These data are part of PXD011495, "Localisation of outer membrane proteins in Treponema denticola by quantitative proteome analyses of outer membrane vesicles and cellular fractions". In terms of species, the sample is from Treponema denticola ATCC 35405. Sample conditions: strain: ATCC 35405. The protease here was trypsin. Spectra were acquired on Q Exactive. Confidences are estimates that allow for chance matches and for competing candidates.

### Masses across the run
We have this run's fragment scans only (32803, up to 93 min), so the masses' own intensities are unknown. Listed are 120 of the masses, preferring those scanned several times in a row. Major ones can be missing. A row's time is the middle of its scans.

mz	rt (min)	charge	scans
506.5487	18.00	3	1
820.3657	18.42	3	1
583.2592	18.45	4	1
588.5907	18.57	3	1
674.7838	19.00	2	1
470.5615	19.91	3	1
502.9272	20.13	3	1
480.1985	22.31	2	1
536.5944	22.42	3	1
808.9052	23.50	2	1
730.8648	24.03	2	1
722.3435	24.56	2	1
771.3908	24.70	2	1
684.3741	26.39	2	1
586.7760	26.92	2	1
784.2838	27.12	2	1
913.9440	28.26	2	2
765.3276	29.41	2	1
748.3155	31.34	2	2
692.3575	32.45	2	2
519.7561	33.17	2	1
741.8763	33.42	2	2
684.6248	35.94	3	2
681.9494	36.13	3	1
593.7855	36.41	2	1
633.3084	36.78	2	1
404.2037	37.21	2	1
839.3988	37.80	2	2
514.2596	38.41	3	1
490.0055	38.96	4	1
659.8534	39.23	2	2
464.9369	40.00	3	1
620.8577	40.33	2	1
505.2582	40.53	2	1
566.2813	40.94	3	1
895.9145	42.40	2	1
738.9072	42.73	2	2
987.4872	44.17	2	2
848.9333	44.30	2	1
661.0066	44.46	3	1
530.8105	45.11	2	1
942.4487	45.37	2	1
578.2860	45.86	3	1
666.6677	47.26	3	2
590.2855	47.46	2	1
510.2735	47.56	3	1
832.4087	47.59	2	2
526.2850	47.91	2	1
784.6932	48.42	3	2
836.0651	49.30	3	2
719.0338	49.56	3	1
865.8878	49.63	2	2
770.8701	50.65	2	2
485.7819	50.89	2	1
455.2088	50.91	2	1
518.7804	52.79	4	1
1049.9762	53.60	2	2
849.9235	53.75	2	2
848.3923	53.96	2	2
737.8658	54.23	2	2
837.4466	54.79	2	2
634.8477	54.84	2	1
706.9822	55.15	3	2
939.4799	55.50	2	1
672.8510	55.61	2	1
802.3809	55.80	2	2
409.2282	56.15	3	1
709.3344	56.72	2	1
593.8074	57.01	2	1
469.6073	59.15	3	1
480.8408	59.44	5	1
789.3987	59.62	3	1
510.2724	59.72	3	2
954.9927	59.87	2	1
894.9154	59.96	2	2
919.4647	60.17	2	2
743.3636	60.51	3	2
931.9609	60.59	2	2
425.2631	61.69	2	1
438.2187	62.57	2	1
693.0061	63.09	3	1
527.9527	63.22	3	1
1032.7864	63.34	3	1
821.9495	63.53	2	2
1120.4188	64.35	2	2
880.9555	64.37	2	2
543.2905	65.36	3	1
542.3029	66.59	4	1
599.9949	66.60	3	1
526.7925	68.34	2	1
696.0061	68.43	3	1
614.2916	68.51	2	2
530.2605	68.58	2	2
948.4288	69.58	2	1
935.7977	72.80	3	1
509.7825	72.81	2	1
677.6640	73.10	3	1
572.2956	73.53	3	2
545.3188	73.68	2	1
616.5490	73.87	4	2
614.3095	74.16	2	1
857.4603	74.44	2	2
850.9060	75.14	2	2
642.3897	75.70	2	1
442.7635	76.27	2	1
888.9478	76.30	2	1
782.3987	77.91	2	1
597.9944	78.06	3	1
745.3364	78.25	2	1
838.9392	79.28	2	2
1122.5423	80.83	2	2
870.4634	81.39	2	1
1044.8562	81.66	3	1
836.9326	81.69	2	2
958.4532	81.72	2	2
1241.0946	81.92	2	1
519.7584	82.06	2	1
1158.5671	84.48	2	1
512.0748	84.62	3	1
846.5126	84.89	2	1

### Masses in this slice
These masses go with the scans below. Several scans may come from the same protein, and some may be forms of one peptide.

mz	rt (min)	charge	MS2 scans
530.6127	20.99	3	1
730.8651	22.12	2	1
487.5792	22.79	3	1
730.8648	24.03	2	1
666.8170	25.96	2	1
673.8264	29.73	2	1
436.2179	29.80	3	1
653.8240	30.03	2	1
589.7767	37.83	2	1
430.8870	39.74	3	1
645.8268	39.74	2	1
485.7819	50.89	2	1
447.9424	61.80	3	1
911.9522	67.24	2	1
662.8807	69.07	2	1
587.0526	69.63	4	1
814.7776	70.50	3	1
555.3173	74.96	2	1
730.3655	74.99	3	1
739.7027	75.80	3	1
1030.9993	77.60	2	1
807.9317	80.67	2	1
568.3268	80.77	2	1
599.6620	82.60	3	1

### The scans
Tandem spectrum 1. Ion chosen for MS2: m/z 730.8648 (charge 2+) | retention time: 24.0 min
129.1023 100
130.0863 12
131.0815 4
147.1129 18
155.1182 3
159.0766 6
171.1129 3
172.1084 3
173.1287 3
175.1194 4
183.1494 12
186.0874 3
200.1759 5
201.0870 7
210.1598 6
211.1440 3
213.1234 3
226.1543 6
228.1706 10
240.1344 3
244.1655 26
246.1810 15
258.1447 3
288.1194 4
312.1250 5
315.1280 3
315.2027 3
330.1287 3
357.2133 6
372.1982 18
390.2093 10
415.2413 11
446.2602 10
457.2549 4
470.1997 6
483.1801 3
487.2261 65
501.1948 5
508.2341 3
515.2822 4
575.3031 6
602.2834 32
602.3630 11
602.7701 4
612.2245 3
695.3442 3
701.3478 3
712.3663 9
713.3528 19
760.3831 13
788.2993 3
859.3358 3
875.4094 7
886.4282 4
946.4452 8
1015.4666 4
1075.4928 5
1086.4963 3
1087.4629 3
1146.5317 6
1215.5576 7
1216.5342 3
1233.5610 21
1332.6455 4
Rank 1: KVSAEADGQEAEVK (very high)
Source protein: Outer membrane protein, putative (TDE_2602, Q73JH3)
Annotation: 147.11: y1, 246.18: y2, 446.26: y4, 575.30: y5, 760.38: y7, 875.41: y8, 946.45: y9, 1075.49: y10, 1146.53: y11, 1233.56: y12, 228.17: b2, 315.20: b3, 515.28: b5, 701.35: b7, 886.43: b9, 1015.47: b10, 508.23: b10++, 1086.50: b11, 1215.56: b12, 129.10: y1-H2O, 130.09: y1-NH3, 357.21: y3-H2O, 1216.53: y12-NH3, 210.16: b2-H2O, 211.14: b2-NH3, 200.18: a2, 240.13: internal VSA-H2O, 258.14: internal VSA, 288.12: internal SAE, 315.13: internal GQE, 330.13: internal EAE

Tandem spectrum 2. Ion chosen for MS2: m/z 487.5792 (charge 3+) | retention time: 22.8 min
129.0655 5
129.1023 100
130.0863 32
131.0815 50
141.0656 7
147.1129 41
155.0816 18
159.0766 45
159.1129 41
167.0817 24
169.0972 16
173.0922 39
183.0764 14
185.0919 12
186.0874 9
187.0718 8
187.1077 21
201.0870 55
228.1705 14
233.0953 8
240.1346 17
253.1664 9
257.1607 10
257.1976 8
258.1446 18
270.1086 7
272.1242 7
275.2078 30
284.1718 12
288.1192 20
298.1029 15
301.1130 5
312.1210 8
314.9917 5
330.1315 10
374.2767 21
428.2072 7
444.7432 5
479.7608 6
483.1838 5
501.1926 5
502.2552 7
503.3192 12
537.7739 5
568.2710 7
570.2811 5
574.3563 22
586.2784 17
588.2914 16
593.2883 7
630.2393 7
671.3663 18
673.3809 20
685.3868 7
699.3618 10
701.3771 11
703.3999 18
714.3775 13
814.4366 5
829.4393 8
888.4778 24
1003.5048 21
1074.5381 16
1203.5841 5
Rank 1: VSAEADGQEAEVKK (very high)
Source protein: Outer membrane protein, putative (TDE_2602, Q73JH3)
Annotation: 147.11: y1, 275.21: y2, 374.28: y3, 503.32: y4, 574.36: y5, 703.40: y6, 888.48: y8, 444.74: y8++, 1003.50: y9, 502.26: y9++, 1074.54: y10, 537.77: y10++, 1203.58: y11, 187.11: b2, 258.14: b3, 129.10: y1-H2O, 130.09: y1-NH3, 257.20: y2-H2O, 685.39: y6-H2O, 814.44: y7-NH3, 593.29: y11-H2O++, 169.10: b2-H2O, 240.13: b3-H2O, 159.11: a2, 270.11: internal SAE-H2O, 272.12: internal AEA, 288.12: internal SAE, 301.11: internal DGQ, 312.12: internal EAE-H2O, 330.13: internal EAE

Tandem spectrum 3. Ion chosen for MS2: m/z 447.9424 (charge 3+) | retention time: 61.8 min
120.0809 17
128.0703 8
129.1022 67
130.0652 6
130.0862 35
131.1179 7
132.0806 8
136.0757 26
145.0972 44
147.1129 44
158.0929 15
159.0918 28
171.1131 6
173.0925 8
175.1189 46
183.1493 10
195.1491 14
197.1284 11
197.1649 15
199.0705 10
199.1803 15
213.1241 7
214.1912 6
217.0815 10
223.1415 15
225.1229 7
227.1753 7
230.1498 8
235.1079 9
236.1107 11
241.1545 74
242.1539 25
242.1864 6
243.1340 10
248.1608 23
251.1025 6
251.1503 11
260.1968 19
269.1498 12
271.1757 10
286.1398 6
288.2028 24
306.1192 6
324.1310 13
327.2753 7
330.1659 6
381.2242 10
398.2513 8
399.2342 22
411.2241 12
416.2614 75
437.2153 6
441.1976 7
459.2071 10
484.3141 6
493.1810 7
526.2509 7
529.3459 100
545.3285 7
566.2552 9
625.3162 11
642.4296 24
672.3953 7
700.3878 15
Rank 1: KILESEIIQLR (very high)
Source protein: Outer membrane protein, putative (TDE_2602, Q73JH3)
Annotation: 175.12: y1, 288.20: y2, 416.26: y3, 529.35: y4, 642.43: y5, 242.19: b2, 484.31: b4, 700.39: b6, 158.09: y1-NH3, 271.18: y2-NH3, 398.25: y3-H2O, 399.23: y3-NH3, 214.19: a2, 327.28: a3, 672.40: a6, 330.17: internal LES, 459.21: internal LESE

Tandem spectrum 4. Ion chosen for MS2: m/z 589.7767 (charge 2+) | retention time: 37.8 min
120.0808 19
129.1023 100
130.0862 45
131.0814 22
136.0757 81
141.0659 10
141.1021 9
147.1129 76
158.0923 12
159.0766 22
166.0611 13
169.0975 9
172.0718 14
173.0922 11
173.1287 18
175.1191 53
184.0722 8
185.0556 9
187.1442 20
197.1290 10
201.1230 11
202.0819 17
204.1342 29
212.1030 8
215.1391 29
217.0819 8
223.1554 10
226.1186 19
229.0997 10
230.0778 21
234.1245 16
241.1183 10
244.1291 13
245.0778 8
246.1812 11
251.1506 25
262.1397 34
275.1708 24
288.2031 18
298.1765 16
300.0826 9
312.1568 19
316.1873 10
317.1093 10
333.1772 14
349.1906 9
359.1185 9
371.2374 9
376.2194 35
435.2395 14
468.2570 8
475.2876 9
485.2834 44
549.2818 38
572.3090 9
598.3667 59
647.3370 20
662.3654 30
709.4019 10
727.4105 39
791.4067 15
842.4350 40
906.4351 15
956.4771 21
Rank 1: ASNDELNM[Oxidation]LR (very high)
Source protein: Outer membrane protein, putative (TDE_2602, Q73JH3)
Annotation: 175.12: y1, 288.20: y2, 435.24: y3, 549.28: y4, 662.37: y5, 791.41: y6, 906.44: y7, 159.08: b2, 158.09: y1-NH3, 371.24: y3-CH4SO, 485.28: y4-CH4SO, 598.37: y5-CH4SO, 727.41: y6-CH4SO, 842.44: y7-CH4SO, 956.48: y8-CH4SO, 141.07: b2-H2O, 131.08: a2

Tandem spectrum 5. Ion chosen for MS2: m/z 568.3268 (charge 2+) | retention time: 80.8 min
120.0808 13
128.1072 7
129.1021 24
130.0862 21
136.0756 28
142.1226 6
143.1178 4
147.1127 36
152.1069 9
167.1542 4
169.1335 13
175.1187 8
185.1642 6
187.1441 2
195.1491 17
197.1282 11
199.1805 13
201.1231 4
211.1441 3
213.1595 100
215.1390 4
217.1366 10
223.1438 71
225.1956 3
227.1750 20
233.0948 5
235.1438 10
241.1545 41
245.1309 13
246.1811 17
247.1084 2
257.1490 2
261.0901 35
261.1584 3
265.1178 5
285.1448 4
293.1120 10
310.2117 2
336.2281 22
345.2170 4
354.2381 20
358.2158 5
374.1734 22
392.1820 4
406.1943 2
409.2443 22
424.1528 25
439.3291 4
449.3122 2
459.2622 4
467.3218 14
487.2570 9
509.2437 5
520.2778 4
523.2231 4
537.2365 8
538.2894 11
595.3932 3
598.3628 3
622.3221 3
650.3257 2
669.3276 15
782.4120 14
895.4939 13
Rank 1: [Delta:H(2)C(2)]-ITLLMEYVK (high)
Source protein: Outer membrane protein, putative (TDE_2602, Q73JH3)
Annotation: 147.11: y1, 246.18: y2, 409.24: y3, 538.29: y4, 669.33: y5, 782.41: y6, 895.49: y7, 241.15: b2, 354.24: b3, 467.32: b4, 598.36: b5, 129.10: y1-H2O, 130.09: y1-NH3, 520.28: y4-H2O, 223.14: b2-H2O, 336.23: b3-H2O, 449.31: b4-H2O, 213.16: a2, 439.33: a4, 187.14: internal TL-CO, 197.13: internal TL-H2O, 199.18: internal LL-CO, 215.14: internal TL, 217.14: internal LM-CO, 227.18: internal LL, 233.09: internal ME-CO, 245.13: internal LM, 261.09: internal ME, 265.12: internal EY-CO, 293.11: internal EY, 358.22: internal LLM, 374.17: internal LME, 392.18: internal EYV, 424.15: internal MEY, 459.26: internal TLLM, 487.26: internal LLME, 523.22: internal MEYV, 537.24: internal LMEY, 136.08: Imm-Y

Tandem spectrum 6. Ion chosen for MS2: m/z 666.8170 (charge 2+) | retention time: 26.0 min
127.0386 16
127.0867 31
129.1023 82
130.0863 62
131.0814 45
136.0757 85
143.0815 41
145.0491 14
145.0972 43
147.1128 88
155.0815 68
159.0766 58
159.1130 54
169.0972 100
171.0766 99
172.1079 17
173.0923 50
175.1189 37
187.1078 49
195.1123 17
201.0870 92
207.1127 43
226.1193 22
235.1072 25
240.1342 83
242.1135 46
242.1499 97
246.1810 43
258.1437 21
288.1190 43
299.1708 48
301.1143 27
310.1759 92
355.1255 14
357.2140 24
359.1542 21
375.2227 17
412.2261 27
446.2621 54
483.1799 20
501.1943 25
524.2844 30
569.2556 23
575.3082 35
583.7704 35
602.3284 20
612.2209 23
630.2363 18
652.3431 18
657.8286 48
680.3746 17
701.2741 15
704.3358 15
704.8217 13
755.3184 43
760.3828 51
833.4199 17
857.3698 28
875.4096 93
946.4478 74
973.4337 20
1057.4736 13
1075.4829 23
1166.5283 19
Against scan 1, this peptide measures about 128.10 Da lighter. Shared peaks include that scan's y1, y2, y4, y5, y7, y8, y9 and y10. Moved by the same mass: that scan's b3 to 187.11 (b2 here).
Rank 1: VSAEADGQEAEVK (very high)
Source protein: Outer membrane protein, putative (TDE_2602, Q73JH3)
Annotation: 147.11: y1, 246.18: y2, 375.22: y3, 446.26: y4, 575.31: y5, 760.38: y7, 875.41: y8, 946.45: y9, 1075.48: y10, 187.11: b2, 258.14: b3, 129.10: y1-H2O, 130.09: y1-NH3, 357.21: y3-H2O, 1057.47: y10-H2O, 169.10: b2-H2O, 240.13: b3-H2O, 159.11: a2, 288.12: internal SAE, 301.11: internal DGQ, 359.15: internal SAEA

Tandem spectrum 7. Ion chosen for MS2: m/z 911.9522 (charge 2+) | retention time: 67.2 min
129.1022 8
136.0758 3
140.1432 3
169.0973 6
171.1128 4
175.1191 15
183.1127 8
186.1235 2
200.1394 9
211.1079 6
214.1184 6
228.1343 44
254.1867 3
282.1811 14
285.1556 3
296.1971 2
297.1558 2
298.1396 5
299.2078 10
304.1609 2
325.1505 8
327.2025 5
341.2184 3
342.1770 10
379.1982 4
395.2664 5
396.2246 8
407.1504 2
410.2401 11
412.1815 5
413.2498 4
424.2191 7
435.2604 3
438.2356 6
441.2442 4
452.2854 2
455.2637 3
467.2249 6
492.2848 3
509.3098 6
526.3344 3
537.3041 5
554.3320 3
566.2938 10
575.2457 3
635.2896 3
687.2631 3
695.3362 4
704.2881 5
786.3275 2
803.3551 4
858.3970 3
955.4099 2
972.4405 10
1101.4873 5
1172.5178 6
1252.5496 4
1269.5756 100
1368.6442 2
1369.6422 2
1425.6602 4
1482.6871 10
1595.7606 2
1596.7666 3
Rank 1: LNLGGVPAENYEVYER (very high)
Source protein: YbbR-like protein (TDE_1908, Q73LF6)
Annotation: 175.12: y1, 304.16: y2, 467.22: y3, 566.29: y4, 695.34: y5, 858.40: y6, 972.44: y7, 1101.49: y8, 1172.52: y9, 1269.58: y10, 635.29: y10++, 1368.64: y11, 1425.66: y12, 1482.69: y13, 1595.76: y14, 228.13: b2, 341.22: b3, 455.26: b5, 554.33: b6, 955.41: y7-NH3, 1252.55: y10-NH3, 211.11: b2-NH3, 438.24: b5-NH3, 537.30: b6-NH3, 200.14: a2, 526.33: a6, 169.10: internal PA, 171.11: internal LG, 214.12: internal GGV, 285.16: internal NLG, 298.14: internal PAE, 327.20: internal LGGV, 342.18: internal NLGG, 412.18: internal PAEN, 575.25: internal PAENY, 704.29: internal PAENYE, 136.08: Imm-Y, 1369.64: y11 isotope, 1596.77: y14 isotope

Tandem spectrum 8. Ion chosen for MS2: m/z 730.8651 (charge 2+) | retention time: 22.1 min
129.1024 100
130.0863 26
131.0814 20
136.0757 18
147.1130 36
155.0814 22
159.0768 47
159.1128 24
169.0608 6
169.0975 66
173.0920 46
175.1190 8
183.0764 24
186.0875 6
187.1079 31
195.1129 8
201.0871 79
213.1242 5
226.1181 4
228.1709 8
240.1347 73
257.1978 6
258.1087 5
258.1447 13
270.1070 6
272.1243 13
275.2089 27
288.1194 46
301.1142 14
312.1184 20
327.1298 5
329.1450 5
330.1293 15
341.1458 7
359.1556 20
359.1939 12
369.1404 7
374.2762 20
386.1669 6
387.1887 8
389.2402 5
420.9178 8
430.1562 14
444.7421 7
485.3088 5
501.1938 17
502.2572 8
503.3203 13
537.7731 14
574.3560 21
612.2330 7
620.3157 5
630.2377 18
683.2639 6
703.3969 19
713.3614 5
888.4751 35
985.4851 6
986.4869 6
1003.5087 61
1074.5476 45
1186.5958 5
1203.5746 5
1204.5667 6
Same neutral mass as scan 2, in a different charge state. The peaks in common include scan 2's y6, y8, y8++, y9, y9++, y10, y10++ and y11.
Rank 1: VSAEADGQEAEVKK (very high)
Source protein: Outer membrane protein, putative (TDE_2602, Q73JH3)
Annotation: 147.11: y1, 275.21: y2, 374.28: y3, 503.32: y4, 574.36: y5, 703.40: y6, 888.48: y8, 444.74: y8++, 1003.51: y9, 502.26: y9++, 1074.55: y10, 537.77: y10++, 1203.57: y11, 187.11: b2, 258.14: b3, 387.19: b4, 129.10: y1-H2O, 130.09: y1-NH3, 257.20: y2-H2O, 485.31: y4-H2O, 985.49: y9-H2O, 986.49: y9-NH3, 169.10: b2-H2O, 240.13: b3-H2O, 159.11: a2, 359.19: a4, 131.08: internal SA-CO, 159.08: internal SA, 173.09: internal AE-CO, 183.08: internal AE-H2O, 186.09: internal GQ, 201.09: internal AE, 228.17: internal VK, 258.11: internal QE, 270.11: internal SAE-H2O, 272.12: internal AEA, 288.12: internal SAE, 301.11: internal DGQ, 312.12: internal EAE-H2O, 329.15: internal QEA, 330.13: internal EAE, 359.16: internal SAEA, 386.17: internal GQEA, 430.16: internal DGQE

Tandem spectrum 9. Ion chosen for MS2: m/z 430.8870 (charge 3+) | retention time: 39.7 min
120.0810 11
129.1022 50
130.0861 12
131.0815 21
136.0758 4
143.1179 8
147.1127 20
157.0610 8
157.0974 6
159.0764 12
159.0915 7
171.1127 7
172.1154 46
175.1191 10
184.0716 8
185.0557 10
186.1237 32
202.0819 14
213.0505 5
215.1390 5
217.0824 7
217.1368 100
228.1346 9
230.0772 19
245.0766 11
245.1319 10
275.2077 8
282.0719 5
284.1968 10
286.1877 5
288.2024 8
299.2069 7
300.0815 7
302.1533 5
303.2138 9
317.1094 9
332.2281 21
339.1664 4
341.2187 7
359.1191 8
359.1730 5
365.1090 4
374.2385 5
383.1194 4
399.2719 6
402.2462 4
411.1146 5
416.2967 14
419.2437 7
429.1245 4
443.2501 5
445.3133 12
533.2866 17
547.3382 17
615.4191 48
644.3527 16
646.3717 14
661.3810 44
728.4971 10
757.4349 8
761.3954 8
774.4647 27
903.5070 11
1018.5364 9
Against scan 4, the neutral mass is about 112.10 Da heavier. Shared peaks include scan 4's b2. Shifted by that mass: that scan's y3 to 547.34 (y4 here), y4 to 661.38 (y5 here), y5 to 774.46 (y6 here), y6 to 903.51 (y7 here), y7 to 1018.54 (y8 here).
Rank 1: ASNDELNMLRK (very high)
Source protein: Outer membrane protein, putative (TDE_2602, Q73JH3)
Annotation: 147.11: y1, 303.21: y2, 416.30: y3, 547.34: y4, 661.38: y5, 774.46: y6, 903.51: y7, 1018.54: y8, 159.08: b2, 129.10: y1-H2O, 130.09: y1-NH3, 286.19: y2-NH3, 399.27: y3-NH3, 644.35: y5-NH3, 757.43: y6-NH3, 443.25: y7-H2O++, 131.08: a2, 317.11: internal SND, 359.12: internal NDE, 359.17: internal LNM
Probably mixed in: MIGLIGKK (2+), giving 245.13: b2, 275.21: y2, 302.15: b3, 332.23: y3, 445.31: y4, 615.42: y6

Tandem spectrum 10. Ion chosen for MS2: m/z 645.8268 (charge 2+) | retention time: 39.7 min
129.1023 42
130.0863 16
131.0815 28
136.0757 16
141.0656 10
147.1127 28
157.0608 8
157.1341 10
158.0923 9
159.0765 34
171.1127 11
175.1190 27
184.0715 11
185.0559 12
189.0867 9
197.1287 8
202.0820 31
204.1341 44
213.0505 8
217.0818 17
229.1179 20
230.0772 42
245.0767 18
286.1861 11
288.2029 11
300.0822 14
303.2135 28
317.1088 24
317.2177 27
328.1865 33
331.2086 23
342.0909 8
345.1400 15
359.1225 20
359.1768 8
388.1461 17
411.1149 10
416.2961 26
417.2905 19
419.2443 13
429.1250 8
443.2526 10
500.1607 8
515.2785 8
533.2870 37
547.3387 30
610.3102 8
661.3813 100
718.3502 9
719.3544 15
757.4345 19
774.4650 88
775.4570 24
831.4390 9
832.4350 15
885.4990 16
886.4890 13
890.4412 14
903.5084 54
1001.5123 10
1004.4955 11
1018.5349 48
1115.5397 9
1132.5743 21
Same neutral mass as scan 9, in a different charge state and at about the same time. The peaks in common include scan 9's y1, y2, y3, y4, y5, y6, y7 and y8.
Rank 1: ASNDELNMLRK (very high)
Source protein: Outer membrane protein, putative (TDE_2602, Q73JH3)
Annotation: 147.11: y1, 303.21: y2, 416.30: y3, 547.34: y4, 661.38: y5, 774.47: y6, 903.51: y7, 1018.53: y8, 1132.57: y9, 610.31: y10++, 159.08: b2, 388.15: b4, 129.10: y1-H2O, 130.09: y1-NH3, 286.19: y2-NH3, 757.43: y6-NH3, 885.50: y7-H2O, 886.49: y7-NH3, 443.25: y7-H2O++, 1001.51: y8-NH3, 141.07: b2-H2O, 500.16: b5-NH3, 131.08: a2, 184.07: internal SN-H2O, 202.08: internal SN, 217.08: internal DE-CO, 230.08: internal ND, 245.08: internal DE, 317.11: internal SND, 359.12: internal NDE, 359.18: internal LNM, 515.28: internal NMLR

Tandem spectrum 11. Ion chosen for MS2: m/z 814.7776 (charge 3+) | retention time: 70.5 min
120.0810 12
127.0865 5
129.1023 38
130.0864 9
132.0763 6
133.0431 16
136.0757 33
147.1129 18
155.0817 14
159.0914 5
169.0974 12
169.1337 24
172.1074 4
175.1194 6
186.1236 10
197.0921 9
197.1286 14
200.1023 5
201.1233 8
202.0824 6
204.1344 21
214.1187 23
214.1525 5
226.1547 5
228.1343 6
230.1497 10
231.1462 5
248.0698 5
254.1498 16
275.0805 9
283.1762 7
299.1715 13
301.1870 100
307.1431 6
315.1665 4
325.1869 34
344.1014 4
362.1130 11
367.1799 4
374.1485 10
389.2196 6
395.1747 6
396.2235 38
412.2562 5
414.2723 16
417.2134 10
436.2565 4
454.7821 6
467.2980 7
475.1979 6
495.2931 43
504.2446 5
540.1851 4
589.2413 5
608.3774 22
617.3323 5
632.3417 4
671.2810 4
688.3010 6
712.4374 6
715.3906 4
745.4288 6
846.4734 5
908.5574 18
Rank 1: VNC[Carbamidomethyl]SNITKPGVYSLPVQAVIPGK picked at isotope +1 (high)
Source protein: YbbR-like protein (TDE_1908, Q73LF6)
Annotation: 147.11: y1, 204.13: y2, 301.19: y3, 414.27: y4, 712.44: y7, 908.56: y9, 454.78: y9++, 214.12: b2, 374.15: b3, 129.10: y1-H2O, 130.09: y1-NH3, 283.18: y3-H2O, 197.09: b2-NH3, 671.28: b6-NH3, 186.12: a2, 254.15: internal PGV, 299.17: internal VQA, 315.17: internal SNI, 325.19: internal PVQ, 344.10: internal NC[Carbamidomethyl]S-H2O, 362.11: internal NC[Carbamidomethyl]S, 396.22: internal PVQA, 412.26: internal QAVI, 417.21: internal PGVY, 475.20: internal C[Carbamidomethyl]SNI, 495.29: internal PVQAV, 504.24: internal PGVYS, 608.38: internal PVQAVI, 617.33: internal PGVYSL, 133.04: Imm-C(cam), 136.08: Imm-Y

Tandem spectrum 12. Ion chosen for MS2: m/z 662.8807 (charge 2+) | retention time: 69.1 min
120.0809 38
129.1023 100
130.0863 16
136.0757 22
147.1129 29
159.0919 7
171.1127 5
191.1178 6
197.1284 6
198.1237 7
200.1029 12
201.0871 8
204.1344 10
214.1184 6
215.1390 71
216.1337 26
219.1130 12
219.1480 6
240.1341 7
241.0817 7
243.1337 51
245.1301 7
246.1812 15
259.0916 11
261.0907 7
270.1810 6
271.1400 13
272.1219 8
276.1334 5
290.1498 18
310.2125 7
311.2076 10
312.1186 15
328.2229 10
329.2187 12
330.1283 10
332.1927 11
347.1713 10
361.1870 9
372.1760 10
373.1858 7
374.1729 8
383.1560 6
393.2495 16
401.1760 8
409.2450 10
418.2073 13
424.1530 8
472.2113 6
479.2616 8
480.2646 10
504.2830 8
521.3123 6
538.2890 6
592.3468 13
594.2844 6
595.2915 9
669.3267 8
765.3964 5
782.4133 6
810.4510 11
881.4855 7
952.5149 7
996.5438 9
Relative to scan 5, this peptide measures about 189.11 Da heavier. Recurring here: scan 5's y1, y2, y3, y4, y5 and y6.
Rank 1: SKITLLMEYVK (very high)
Source protein: Outer membrane protein, putative (TDE_2602, Q73JH3)
Annotation: 147.11: y1, 246.18: y2, 409.25: y3, 538.29: y4, 669.33: y5, 782.41: y6, 996.54: y8, 216.13: b2, 329.22: b3, 129.10: y1-H2O, 130.09: y1-NH3, 198.12: b2-H2O, 311.21: b3-H2O, 310.21: internal ITL-H2O, 328.22: internal ITL, 374.17: internal LME, 424.15: internal MEY, 136.08: Imm-Y

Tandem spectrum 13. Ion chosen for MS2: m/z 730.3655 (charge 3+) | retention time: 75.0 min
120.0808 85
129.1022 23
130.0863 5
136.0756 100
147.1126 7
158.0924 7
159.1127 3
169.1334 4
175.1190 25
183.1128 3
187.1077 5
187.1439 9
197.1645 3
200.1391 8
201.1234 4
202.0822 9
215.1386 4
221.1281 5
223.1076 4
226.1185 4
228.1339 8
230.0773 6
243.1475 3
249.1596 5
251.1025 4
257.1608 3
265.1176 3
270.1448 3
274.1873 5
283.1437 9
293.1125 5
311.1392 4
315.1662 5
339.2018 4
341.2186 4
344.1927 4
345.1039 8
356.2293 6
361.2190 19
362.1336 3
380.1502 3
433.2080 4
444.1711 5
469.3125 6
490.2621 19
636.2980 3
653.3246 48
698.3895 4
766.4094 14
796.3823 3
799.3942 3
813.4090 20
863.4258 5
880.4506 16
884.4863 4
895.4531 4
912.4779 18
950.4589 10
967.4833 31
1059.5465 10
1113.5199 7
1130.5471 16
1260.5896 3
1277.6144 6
Rank 1: KNLINDDVFYSNLYESVR (very high)
Source protein: Outer membrane protein, putative (TDE_2602, Q73JH3)
Annotation: 175.12: y1, 274.19: y2, 361.22: y3, 490.26: y4, 653.32: y5, 766.41: y6, 880.45: y7, 967.48: y8, 1130.55: y9, 1277.61: y10, 243.15: b2, 356.23: b3, 469.31: b4, 698.39: b6, 813.41: b7, 912.48: b8, 1059.55: b9, 158.09: y1-NH3, 257.16: y2-NH3, 344.19: y3-NH3, 636.30: y5-NH3, 863.43: y7-NH3, 950.46: y8-NH3, 1113.52: y9-NH3, 1260.59: y10-NH3, 226.12: b2-NH3, 339.20: b3-NH3, 796.38: b7-NH3, 895.45: b8-NH3, 884.49: a8, 159.11: internal SV-CO, 187.11: internal SV, 200.14: internal NL-CO, 202.08: internal SN, 223.11: internal YS-CO, 228.13: internal NL, 230.08: internal ND, 251.10: internal YS, 265.12: internal YE-CO, 283.14: internal FY-CO, 293.11: internal YE, 311.14: internal FY, 315.17: internal SNL, 341.22: internal NLI, 345.10: internal NDD, 444.17: internal NDDV, 120.08: Imm-F, 136.08: Imm-Y

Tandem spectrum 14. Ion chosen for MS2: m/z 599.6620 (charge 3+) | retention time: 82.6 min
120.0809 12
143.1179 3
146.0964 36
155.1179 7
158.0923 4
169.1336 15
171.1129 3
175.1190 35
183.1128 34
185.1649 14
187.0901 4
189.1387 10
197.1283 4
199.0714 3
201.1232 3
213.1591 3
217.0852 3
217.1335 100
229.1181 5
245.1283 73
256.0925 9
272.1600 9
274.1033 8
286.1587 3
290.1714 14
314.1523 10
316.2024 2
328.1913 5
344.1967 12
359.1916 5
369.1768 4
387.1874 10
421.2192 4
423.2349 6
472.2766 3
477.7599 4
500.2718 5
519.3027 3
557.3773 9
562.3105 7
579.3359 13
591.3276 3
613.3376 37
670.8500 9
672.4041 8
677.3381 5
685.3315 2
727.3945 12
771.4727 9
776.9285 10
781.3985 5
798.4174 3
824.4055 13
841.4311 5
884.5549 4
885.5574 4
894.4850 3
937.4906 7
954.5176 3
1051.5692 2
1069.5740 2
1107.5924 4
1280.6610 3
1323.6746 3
Rank 1: [Delta:H(2)C(2)]-FAVIDTGLIFDTFRR (high)
Source protein: Outer membrane protein, putative (TDE_2602, Q73JH3)
Annotation: 175.12: y1, 579.34: y4, 290.17: y4++, 841.43: y6, 421.22: y6++, 954.52: y7, 477.76: y7++, 613.34: y10++, 670.85: y11++, 727.39: y12++, 776.93: y13++, 245.13: b2, 344.20: b3, 158.09: y1-NH3, 562.31: y4-NH3, 677.34: y5-NH3, 824.41: y6-NH3, 937.49: y7-NH3, 1107.59: y9-NH3, 1323.67: y11-NH3, 146.10: a1, 217.13: a2, 316.20: a3, 143.12: internal AV-CO, 171.11: internal AV, 185.16: internal VI-CO, 201.12: internal ID-CO, 213.16: internal VI, 229.12: internal ID, 256.09: internal DTG-H2O, 272.16: internal TGL, 274.10: internal DTG, 387.19: internal IDTG, 120.08: Imm-F

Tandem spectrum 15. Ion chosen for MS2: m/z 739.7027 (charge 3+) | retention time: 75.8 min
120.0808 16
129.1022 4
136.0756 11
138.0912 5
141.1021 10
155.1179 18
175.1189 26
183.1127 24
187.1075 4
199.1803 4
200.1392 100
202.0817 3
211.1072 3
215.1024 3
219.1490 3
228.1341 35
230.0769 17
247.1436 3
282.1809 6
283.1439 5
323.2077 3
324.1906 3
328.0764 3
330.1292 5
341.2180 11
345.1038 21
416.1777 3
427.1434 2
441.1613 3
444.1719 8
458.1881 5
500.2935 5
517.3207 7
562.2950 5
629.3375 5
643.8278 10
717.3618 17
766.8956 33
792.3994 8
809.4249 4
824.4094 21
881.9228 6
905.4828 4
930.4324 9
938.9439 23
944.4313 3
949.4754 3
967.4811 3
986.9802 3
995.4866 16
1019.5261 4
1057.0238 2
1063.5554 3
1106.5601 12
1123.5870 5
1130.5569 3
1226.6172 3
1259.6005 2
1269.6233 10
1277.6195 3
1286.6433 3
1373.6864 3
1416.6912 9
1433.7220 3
Rank 1: NLINDDVFYSNLYESVRR (very high)
Source protein: Outer membrane protein, putative (TDE_2602, Q73JH3)
Annotation: 175.12: y1, 517.32: y4, 809.42: y6, 1123.59: y9, 562.30: y9++, 1286.64: y10, 643.83: y10++, 1433.72: y11, 717.36: y11++, 766.90: y12++, 824.41: y13++, 881.92: y14++, 938.94: y15++, 995.49: y16++, 228.13: b2, 341.22: b3, 500.29: y4-NH3, 629.34: y5-NH3, 792.40: y6-NH3, 905.48: y7-NH3, 1019.53: y8-NH3, 1106.56: y9-NH3, 1269.62: y10-NH3, 1416.69: y11-NH3, 930.43: y15-NH3++, 986.98: y16-NH3++, 211.11: b2-NH3, 323.21: b3-H2O, 324.19: b3-NH3, 200.14: a2, 187.11: internal SV, 202.08: internal SN, 215.10: internal DV, 219.15: internal VF-CO, 230.08: internal ND, 247.14: internal VF, 330.13: internal DDV, 345.10: internal NDD, 444.17: internal NDDV, 458.19: internal INDD, 120.08: Imm-F, 136.08: Imm-Y

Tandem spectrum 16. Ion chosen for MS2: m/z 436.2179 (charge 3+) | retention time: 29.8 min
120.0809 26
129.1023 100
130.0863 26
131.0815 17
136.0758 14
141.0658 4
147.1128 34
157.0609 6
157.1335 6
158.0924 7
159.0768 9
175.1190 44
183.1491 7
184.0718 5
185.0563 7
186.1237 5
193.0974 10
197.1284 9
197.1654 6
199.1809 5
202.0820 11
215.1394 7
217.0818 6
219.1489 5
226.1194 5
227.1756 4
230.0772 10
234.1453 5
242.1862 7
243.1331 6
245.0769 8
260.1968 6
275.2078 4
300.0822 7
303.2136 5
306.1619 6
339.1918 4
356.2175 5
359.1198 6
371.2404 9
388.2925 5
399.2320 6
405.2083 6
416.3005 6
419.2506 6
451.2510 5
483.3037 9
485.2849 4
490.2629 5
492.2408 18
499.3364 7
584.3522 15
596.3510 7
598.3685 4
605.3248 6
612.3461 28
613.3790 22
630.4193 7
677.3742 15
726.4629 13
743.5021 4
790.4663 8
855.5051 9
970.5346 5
Relative to scan 9, the neutral mass is about 15.99 Da heavier. Shared peaks include that scan's b2, y1, y2 and y3. Shifted by that mass: that scan's y5 to 677.37, y6 to 790.47.
Rank 1: ASNDELNM[Oxidation]LRK (very high)
Source protein: Outer membrane protein, putative (TDE_2602, Q73JH3)
Annotation: 147.11: y1, 303.21: y2, 416.30: y3, 677.37: y5, 339.19: y5++, 790.47: y6, 159.08: b2, 129.10: y1-H2O, 130.09: y1-NH3, 499.34: y4-CH4SO, 613.38: y5-CH4SO, 726.46: y6-CH4SO, 855.51: y7-CH4SO, 451.25: y7-H2O++, 970.53: y8-CH4SO, 141.07: b2-H2O, 131.08: a2

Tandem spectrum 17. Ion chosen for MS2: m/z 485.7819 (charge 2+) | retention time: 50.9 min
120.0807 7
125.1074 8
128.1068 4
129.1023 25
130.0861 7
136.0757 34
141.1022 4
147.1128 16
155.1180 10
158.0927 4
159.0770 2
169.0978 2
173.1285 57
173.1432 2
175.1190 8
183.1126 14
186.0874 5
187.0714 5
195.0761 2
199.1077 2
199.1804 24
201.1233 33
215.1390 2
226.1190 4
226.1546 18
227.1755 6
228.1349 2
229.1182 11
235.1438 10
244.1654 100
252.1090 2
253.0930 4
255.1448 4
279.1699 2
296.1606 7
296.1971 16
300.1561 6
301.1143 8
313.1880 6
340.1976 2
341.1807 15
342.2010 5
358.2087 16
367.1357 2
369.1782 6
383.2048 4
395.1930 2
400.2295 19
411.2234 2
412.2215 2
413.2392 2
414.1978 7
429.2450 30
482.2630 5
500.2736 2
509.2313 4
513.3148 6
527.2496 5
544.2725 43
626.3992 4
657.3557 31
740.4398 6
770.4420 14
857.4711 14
Rank 1: LSLIDANPK (very high)
Source protein: YbbR-like protein (TDE_1908, Q73LF6)
Annotation: 147.11: y1, 244.17: y2, 358.21: y3, 429.25: y4, 544.27: y5, 657.36: y6, 770.44: y7, 857.47: y8, 201.12: b2, 129.10: y1-H2O, 130.09: y1-NH3, 226.15: y2-H2O, 340.20: y3-H2O, 341.18: y3-NH3, 412.22: y4-NH3, 527.25: y5-NH3, 183.11: b2-H2O, 296.20: b3-H2O, 173.13: a2, 158.09: internal AN-CO, 159.08: internal DA-CO, 186.09: internal AN, 187.07: internal DA, 199.18: internal LI-CO, 227.18: internal LI, 229.12: internal ID, 300.16: internal IDA, 301.11: internal DAN, 342.20: internal LID, 413.24: internal LIDA, 414.20: internal IDAN

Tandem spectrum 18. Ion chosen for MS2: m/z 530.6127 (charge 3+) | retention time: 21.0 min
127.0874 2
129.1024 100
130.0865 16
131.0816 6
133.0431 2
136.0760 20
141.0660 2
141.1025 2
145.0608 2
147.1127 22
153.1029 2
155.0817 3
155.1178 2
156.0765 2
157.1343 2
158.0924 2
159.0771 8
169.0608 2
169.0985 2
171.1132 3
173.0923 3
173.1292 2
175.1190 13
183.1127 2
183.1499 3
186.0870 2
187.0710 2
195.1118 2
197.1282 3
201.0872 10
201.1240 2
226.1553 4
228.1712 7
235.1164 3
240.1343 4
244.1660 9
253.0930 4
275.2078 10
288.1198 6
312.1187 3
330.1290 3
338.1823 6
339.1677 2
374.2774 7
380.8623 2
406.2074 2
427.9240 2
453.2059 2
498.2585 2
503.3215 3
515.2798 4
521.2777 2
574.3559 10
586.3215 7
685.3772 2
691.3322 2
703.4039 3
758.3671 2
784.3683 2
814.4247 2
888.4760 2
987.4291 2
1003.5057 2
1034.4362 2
Rank 1: KVSAEADGQEAEVKK picked at isotope +1 (very high)
Source protein: Outer membrane protein, putative (TDE_2602, Q73JH3)
Annotation: 147.11: y1, 275.21: y2, 374.28: y3, 503.32: y4, 574.36: y5, 703.40: y6, 888.48: y8, 1003.51: y9, 228.17: b2, 515.28: b5, 586.32: b6, 758.37: b8, 129.10: y1-H2O, 130.09: y1-NH3, 685.38: y6-H2O, 814.42: y7-NH3, 498.26: b5-NH3, 288.12: internal SAE, 312.12: internal EAE-H2O, 330.13: internal EAE

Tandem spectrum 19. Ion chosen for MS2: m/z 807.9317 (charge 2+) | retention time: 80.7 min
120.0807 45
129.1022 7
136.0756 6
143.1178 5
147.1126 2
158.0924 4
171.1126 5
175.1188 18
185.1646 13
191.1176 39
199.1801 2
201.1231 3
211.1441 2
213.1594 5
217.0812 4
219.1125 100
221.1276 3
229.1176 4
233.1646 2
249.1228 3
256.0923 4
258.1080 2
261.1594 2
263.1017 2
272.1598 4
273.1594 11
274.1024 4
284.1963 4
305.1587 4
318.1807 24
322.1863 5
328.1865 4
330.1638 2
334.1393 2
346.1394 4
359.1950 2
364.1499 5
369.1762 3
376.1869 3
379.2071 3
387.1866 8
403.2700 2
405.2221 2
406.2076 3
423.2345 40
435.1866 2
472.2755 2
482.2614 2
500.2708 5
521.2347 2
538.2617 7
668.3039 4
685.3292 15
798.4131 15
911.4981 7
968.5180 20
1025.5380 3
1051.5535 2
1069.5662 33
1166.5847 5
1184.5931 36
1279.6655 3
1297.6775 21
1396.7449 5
Rank 1: FAVIDTGLIFDTFR (very high)
Source protein: Outer membrane protein, putative (TDE_2602, Q73JH3)
Annotation: 175.12: y1, 322.19: y2, 423.23: y3, 538.26: y4, 685.33: y5, 798.41: y6, 911.50: y7, 968.52: y8, 1069.57: y9, 1184.59: y10, 1297.68: y11, 1396.74: y12, 219.11: b2, 318.18: b3, 158.09: y1-NH3, 305.16: y2-NH3, 405.22: y3-H2O, 406.21: y3-NH3, 521.23: y4-NH3, 668.30: y5-NH3, 1051.55: y9-H2O, 1166.58: y10-H2O, 1279.67: y11-H2O, 191.12: a2, 143.12: internal AV-CO, 171.11: internal AV, 185.16: internal VI-CO, 201.12: internal ID-CO, 213.16: internal VI, 217.08: internal DT, 221.13: internal TF-CO, 229.12: internal ID, 233.16: internal IF-CO, 249.12: internal TF, 256.09: internal DTG-H2O, 261.16: internal IF, 263.10: internal FD, 272.16: internal TGL, 274.10: internal DTG, 284.20: internal AVI, 328.19: internal VID, 330.16: internal IDT, 346.14: internal FDT-H2O, 364.15: internal FDT, 376.19: internal IFD, 387.19: internal IDTG, 120.08: Imm-F

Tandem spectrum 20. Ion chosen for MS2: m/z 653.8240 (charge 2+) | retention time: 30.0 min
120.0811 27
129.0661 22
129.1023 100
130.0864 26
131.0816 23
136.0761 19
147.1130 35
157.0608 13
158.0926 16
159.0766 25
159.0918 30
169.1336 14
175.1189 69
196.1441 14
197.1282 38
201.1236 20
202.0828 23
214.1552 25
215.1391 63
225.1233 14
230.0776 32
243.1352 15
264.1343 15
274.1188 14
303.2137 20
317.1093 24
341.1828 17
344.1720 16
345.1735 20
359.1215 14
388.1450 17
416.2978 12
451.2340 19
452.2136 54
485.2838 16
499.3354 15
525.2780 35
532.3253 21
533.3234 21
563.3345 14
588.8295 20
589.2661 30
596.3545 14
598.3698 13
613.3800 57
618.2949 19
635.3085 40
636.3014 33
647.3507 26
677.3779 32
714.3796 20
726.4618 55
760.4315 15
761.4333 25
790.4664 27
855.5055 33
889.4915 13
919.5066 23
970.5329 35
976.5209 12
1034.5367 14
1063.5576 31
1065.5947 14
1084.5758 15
Same neutral mass as scan 16, at another charge and at about the same time. The peaks in common include scan 16's b2, y1, y2, y3, y5 and y6.
Rank 1: ASNDELNM[Oxidation]LRK (very high)
Source protein: Outer membrane protein, putative (TDE_2602, Q73JH3)
Annotation: 147.11: y1, 303.21: y2, 416.30: y3, 563.33: y4, 677.38: y5, 790.47: y6, 919.51: y7, 1034.54: y8, 159.08: b2, 388.15: b4, 129.10: y1-H2O, 130.09: y1-NH3, 499.34: y4-CH4SO, 613.38: y5-CH4SO, 726.46: y6-CH4SO, 855.51: y7-CH4SO, 970.53: y8-CH4SO, 1084.58: y9-CH4SO, 131.08: a2

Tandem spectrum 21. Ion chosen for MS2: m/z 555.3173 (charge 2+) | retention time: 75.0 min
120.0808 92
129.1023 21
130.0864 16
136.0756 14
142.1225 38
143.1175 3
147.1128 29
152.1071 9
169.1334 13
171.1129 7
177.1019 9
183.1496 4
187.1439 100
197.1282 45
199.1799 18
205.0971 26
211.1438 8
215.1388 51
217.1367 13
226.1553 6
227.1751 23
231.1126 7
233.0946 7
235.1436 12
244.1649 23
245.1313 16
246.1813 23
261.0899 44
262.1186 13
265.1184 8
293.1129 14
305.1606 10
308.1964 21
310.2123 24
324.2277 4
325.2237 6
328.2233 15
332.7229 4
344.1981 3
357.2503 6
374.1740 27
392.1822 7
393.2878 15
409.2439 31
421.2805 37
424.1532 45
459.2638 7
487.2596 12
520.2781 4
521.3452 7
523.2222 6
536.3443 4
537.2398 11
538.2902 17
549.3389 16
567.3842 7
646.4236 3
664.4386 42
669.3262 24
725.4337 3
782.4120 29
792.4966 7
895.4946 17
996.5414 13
Against scan 5, the neutral mass is about 26.02 Da lighter. Recurring here: scan 5's y1, y2, y3, y4, y5, y6 and y7. Shifted by that mass: that scan's b2 to 215.14, b3 to 328.22.
Rank 1: ITLLMEYVK (very high)
Source protein: Outer membrane protein, putative (TDE_2602, Q73JH3)
Annotation: 147.11: y1, 246.18: y2, 409.24: y3, 538.29: y4, 669.33: y5, 782.41: y6, 895.49: y7, 996.54: y8, 215.14: b2, 328.22: b3, 129.10: y1-H2O, 130.09: y1-NH3, 520.28: y4-H2O, 197.13: b2-H2O, 310.21: b3-H2O, 187.14: a2, 374.17: internal LME, 392.18: internal EYV, 424.15: internal MEY, 459.26: internal TLLM, 487.26: internal LLME, 523.22: internal MEYV, 537.24: internal LMEY, 136.08: Imm-Y
Probably mixed in: LGFGAPPLLPK (2+), giving 171.11: b2, 244.16: y2, 357.25: y3, 567.38: y5, 664.44: y6, 792.50: y8

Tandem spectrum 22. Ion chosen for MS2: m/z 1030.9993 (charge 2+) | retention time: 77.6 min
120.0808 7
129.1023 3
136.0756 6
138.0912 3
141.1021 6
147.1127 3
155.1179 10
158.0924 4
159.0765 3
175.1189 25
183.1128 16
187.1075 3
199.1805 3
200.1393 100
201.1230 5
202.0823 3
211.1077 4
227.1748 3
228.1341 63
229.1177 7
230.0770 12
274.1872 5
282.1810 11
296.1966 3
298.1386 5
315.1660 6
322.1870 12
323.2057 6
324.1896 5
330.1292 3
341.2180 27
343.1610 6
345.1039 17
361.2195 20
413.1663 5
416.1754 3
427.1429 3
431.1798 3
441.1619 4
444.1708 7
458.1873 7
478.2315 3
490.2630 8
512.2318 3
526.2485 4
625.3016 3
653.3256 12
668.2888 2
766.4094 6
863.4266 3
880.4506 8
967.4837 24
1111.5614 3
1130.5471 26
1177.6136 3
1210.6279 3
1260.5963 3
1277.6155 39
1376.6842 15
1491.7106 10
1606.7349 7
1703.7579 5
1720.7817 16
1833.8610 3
Against scan 13, the neutral mass is about 128.09 Da lighter. The peaks in common include that scan's y3, y4, y5, y6, y7, y8, y9 and y10. Moved by the same mass: that scan's b3 to 228.13 (b2 here), b4 to 341.22 (b3 here).
Rank 1: NLINDDVFYSNLYESVR (very high)
Source protein: Outer membrane protein, putative (TDE_2602, Q73JH3)
Annotation: 175.12: y1, 274.19: y2, 361.22: y3, 490.26: y4, 653.33: y5, 766.41: y6, 880.45: y7, 967.48: y8, 1130.55: y9, 1277.62: y10, 1376.68: y11, 1491.71: y12, 1606.73: y13, 1720.78: y14, 1833.86: y15, 228.13: b2, 341.22: b3, 158.09: y1-NH3, 863.43: y7-NH3, 1260.60: y10-NH3, 1703.76: y14-NH3, 211.11: b2-NH3, 323.21: b3-H2O, 324.19: b3-NH3, 668.29: b6-NH3, 200.14: a2, 187.11: internal SV, 199.18: internal LI-CO, 202.08: internal SN, 227.17: internal LI, 230.08: internal ND, 315.17: internal SNL, 330.13: internal DDV, 343.16: internal IND, 345.10: internal NDD, 444.17: internal NDDV, 458.19: internal INDD, 478.23: internal YSNL, 120.08: Imm-F, 136.08: Imm-Y

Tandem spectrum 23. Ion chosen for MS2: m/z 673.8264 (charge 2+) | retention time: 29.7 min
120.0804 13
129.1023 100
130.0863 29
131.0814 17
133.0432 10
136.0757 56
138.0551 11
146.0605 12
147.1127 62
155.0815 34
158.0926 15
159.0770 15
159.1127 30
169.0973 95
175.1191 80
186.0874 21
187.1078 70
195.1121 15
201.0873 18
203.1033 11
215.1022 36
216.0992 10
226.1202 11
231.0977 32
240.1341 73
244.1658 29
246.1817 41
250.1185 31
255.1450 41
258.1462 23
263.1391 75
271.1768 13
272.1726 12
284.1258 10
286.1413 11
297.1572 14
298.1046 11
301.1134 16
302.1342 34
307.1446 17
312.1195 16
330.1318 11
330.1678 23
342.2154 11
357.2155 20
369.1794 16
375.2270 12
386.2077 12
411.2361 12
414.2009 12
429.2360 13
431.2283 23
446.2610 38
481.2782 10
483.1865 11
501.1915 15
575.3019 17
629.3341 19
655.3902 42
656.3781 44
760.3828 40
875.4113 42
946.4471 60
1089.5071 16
Relative to scan 6, this peptide measures about 14.02 Da heavier. The peaks in common include scan 6's y1, y2, y3, y4, y5, y7, y8 and y9. Shifted by that mass: scan 6's y10 to 1089.51.
Rank 1: VSAE[Methyl]ADGQEAEVK (high)
Source protein: Outer membrane protein, putative (TDE_2602, Q73JH3)
Annotation: 147.11: y1, 246.18: y2, 375.23: y3, 446.26: y4, 575.30: y5, 760.38: y7, 875.41: y8, 946.45: y9, 1089.51: y10, 187.11: b2, 258.15: b3, 129.10: y1-H2O, 130.09: y1-NH3, 357.22: y3-H2O, 429.24: y4-NH3, 169.10: b2-H2O, 240.13: b3-H2O, 159.11: a2, 284.13: internal SAE[Methyl]-H2O, 286.14: internal AE[Methyl]A, 301.11: internal DGQ, 302.13: internal SAE[Methyl], 312.12: internal E[Methyl]AD-H2O, 330.13: internal E[Methyl]AD

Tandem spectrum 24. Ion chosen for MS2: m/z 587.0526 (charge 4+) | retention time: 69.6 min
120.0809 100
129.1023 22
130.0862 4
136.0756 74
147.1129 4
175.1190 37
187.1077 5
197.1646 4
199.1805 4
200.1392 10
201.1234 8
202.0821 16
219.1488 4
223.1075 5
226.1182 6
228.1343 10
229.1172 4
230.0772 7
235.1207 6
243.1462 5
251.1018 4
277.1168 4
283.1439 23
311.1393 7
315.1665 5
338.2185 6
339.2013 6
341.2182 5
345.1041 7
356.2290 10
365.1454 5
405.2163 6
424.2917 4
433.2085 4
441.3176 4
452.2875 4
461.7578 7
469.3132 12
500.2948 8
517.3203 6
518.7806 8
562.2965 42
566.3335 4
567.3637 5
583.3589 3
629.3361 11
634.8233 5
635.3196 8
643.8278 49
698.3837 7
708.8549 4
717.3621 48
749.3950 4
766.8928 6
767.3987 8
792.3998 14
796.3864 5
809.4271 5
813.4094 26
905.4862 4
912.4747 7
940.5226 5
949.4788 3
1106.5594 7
Compared with scan 15, the neutral mass is about 128.10 Da heavier. The peaks in common include that scan's y1, y4, y6, y9++, y10++, y11++ and y12++. Shifted by that mass: that scan's b2 to 356.23 (b3 here), b3 to 469.31 (b4 here).
Rank 1: KNLINDDVFYSNLYESVRR (very high)
Source protein: Outer membrane protein, putative (TDE_2602, Q73JH3)
Annotation: 175.12: y1, 517.32: y4, 809.43: y6, 405.22: y6++, 461.76: y7++, 518.78: y8++, 562.30: y9++, 643.83: y10++, 717.36: y11++, 766.89: y12++, 243.15: b2, 356.23: b3, 469.31: b4, 583.36: b5, 698.38: b6, 813.41: b7, 912.47: b8, 500.29: y4-NH3, 629.34: y5-NH3, 792.40: y6-NH3, 905.49: y7-NH3, 1106.56: y9-NH3, 634.82: y10-H2O++, 635.32: y10-NH3++, 708.85: y11-NH3++, 226.12: b2-NH3, 338.22: b3-H2O, 339.20: b3-NH3, 452.29: b4-NH3, 566.33: b5-NH3, 796.39: b7-NH3, 441.32: a4, 187.11: internal SV, 200.14: internal NL-CO, 202.08: internal SN, 223.11: internal YS-CO, 228.13: internal NL, 230.08: internal ND, 251.10: internal YS, 283.14: internal FY-CO, 311.14: internal FY, 315.17: internal SNL, 341.22: internal NLI, 345.10: internal NDD, 365.15: internal YSN, 120.08: Imm-F, 136.08: Imm-Y, 767.40: y12++ isotope

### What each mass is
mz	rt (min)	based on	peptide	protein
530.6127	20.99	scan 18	KVSAEADGQEAEVKK picked at isotope +1	Outer membrane protein, putative (Q73JH3)
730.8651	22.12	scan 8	VSAEADGQEAEVKK	Outer membrane protein, putative (Q73JH3)
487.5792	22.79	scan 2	VSAEADGQEAEVKK	Outer membrane protein, putative (Q73JH3)
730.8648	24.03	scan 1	KVSAEADGQEAEVK	Outer membrane protein, putative (Q73JH3)
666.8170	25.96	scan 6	VSAEADGQEAEVK	Outer membrane protein, putative (Q73JH3)
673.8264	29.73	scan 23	VSAE[Methyl]ADGQEAEVK	Outer membrane protein, putative (Q73JH3)
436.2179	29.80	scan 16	ASNDELNM[Oxidation]LRK	Outer membrane protein, putative (Q73JH3)
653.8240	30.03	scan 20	ASNDELNM[Oxidation]LRK	Outer membrane protein, putative (Q73JH3)
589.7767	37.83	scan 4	ASNDELNM[Oxidation]LR	Outer membrane protein, putative (Q73JH3)
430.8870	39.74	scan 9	ASNDELNMLRK	Outer membrane protein, putative (Q73JH3)
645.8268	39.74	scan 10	ASNDELNMLRK	Outer membrane protein, putative (Q73JH3)
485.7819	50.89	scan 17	LSLIDANPK	YbbR-like protein (Q73LF6)
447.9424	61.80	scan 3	KILESEIIQLR	Outer membrane protein, putative (Q73JH3)
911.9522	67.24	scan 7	LNLGGVPAENYEVYER	YbbR-like protein (Q73LF6)
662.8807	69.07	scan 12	SKITLLMEYVK	Outer membrane protein, putative (Q73JH3)
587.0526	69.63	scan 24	KNLINDDVFYSNLYESVRR	Outer membrane protein, putative (Q73JH3)
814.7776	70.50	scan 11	VNC[Carbamidomethyl]SNITKPGVYSLPVQAVIPGK picked at isotope +1	YbbR-like protein (Q73LF6)
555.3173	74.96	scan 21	ITLLMEYVK	Outer membrane protein, putative (Q73JH3)
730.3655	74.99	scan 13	KNLINDDVFYSNLYESVR	Outer membrane protein, putative (Q73JH3)
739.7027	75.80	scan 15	NLINDDVFYSNLYESVRR	Outer membrane protein, putative (Q73JH3)
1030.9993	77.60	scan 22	NLINDDVFYSNLYESVR	Outer membrane protein, putative (Q73JH3)
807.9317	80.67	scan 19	FAVIDTGLIFDTFR	Outer membrane protein, putative (Q73JH3)
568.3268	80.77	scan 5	[Delta:H(2)C(2)]-ITLLMEYVK	Outer membrane protein, putative (Q73JH3)
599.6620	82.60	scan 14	[Delta:H(2)C(2)]-FAVIDTGLIFDTFRR	Outer membrane protein, putative (Q73JH3)

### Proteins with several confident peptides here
- Scans 1, 2, 3, 4, 5, 6, 8, 9, 10, 12, 13, 14, 15, 16, 18, 19, 20, 21, 22, 23 and 24: 15 peptides of Outer membrane protein, putative (TDE_2602, Q73JH3). These scans cover residues 27-41, 61-71, 74-88 and 95-134 of its 175 residues.
- Scans 7, 11 and 17: 3 peptides of YbbR-like protein (TDE_1908, Q73LF6). These scans cover residues 140-155 and 273-304 of its 319 residues.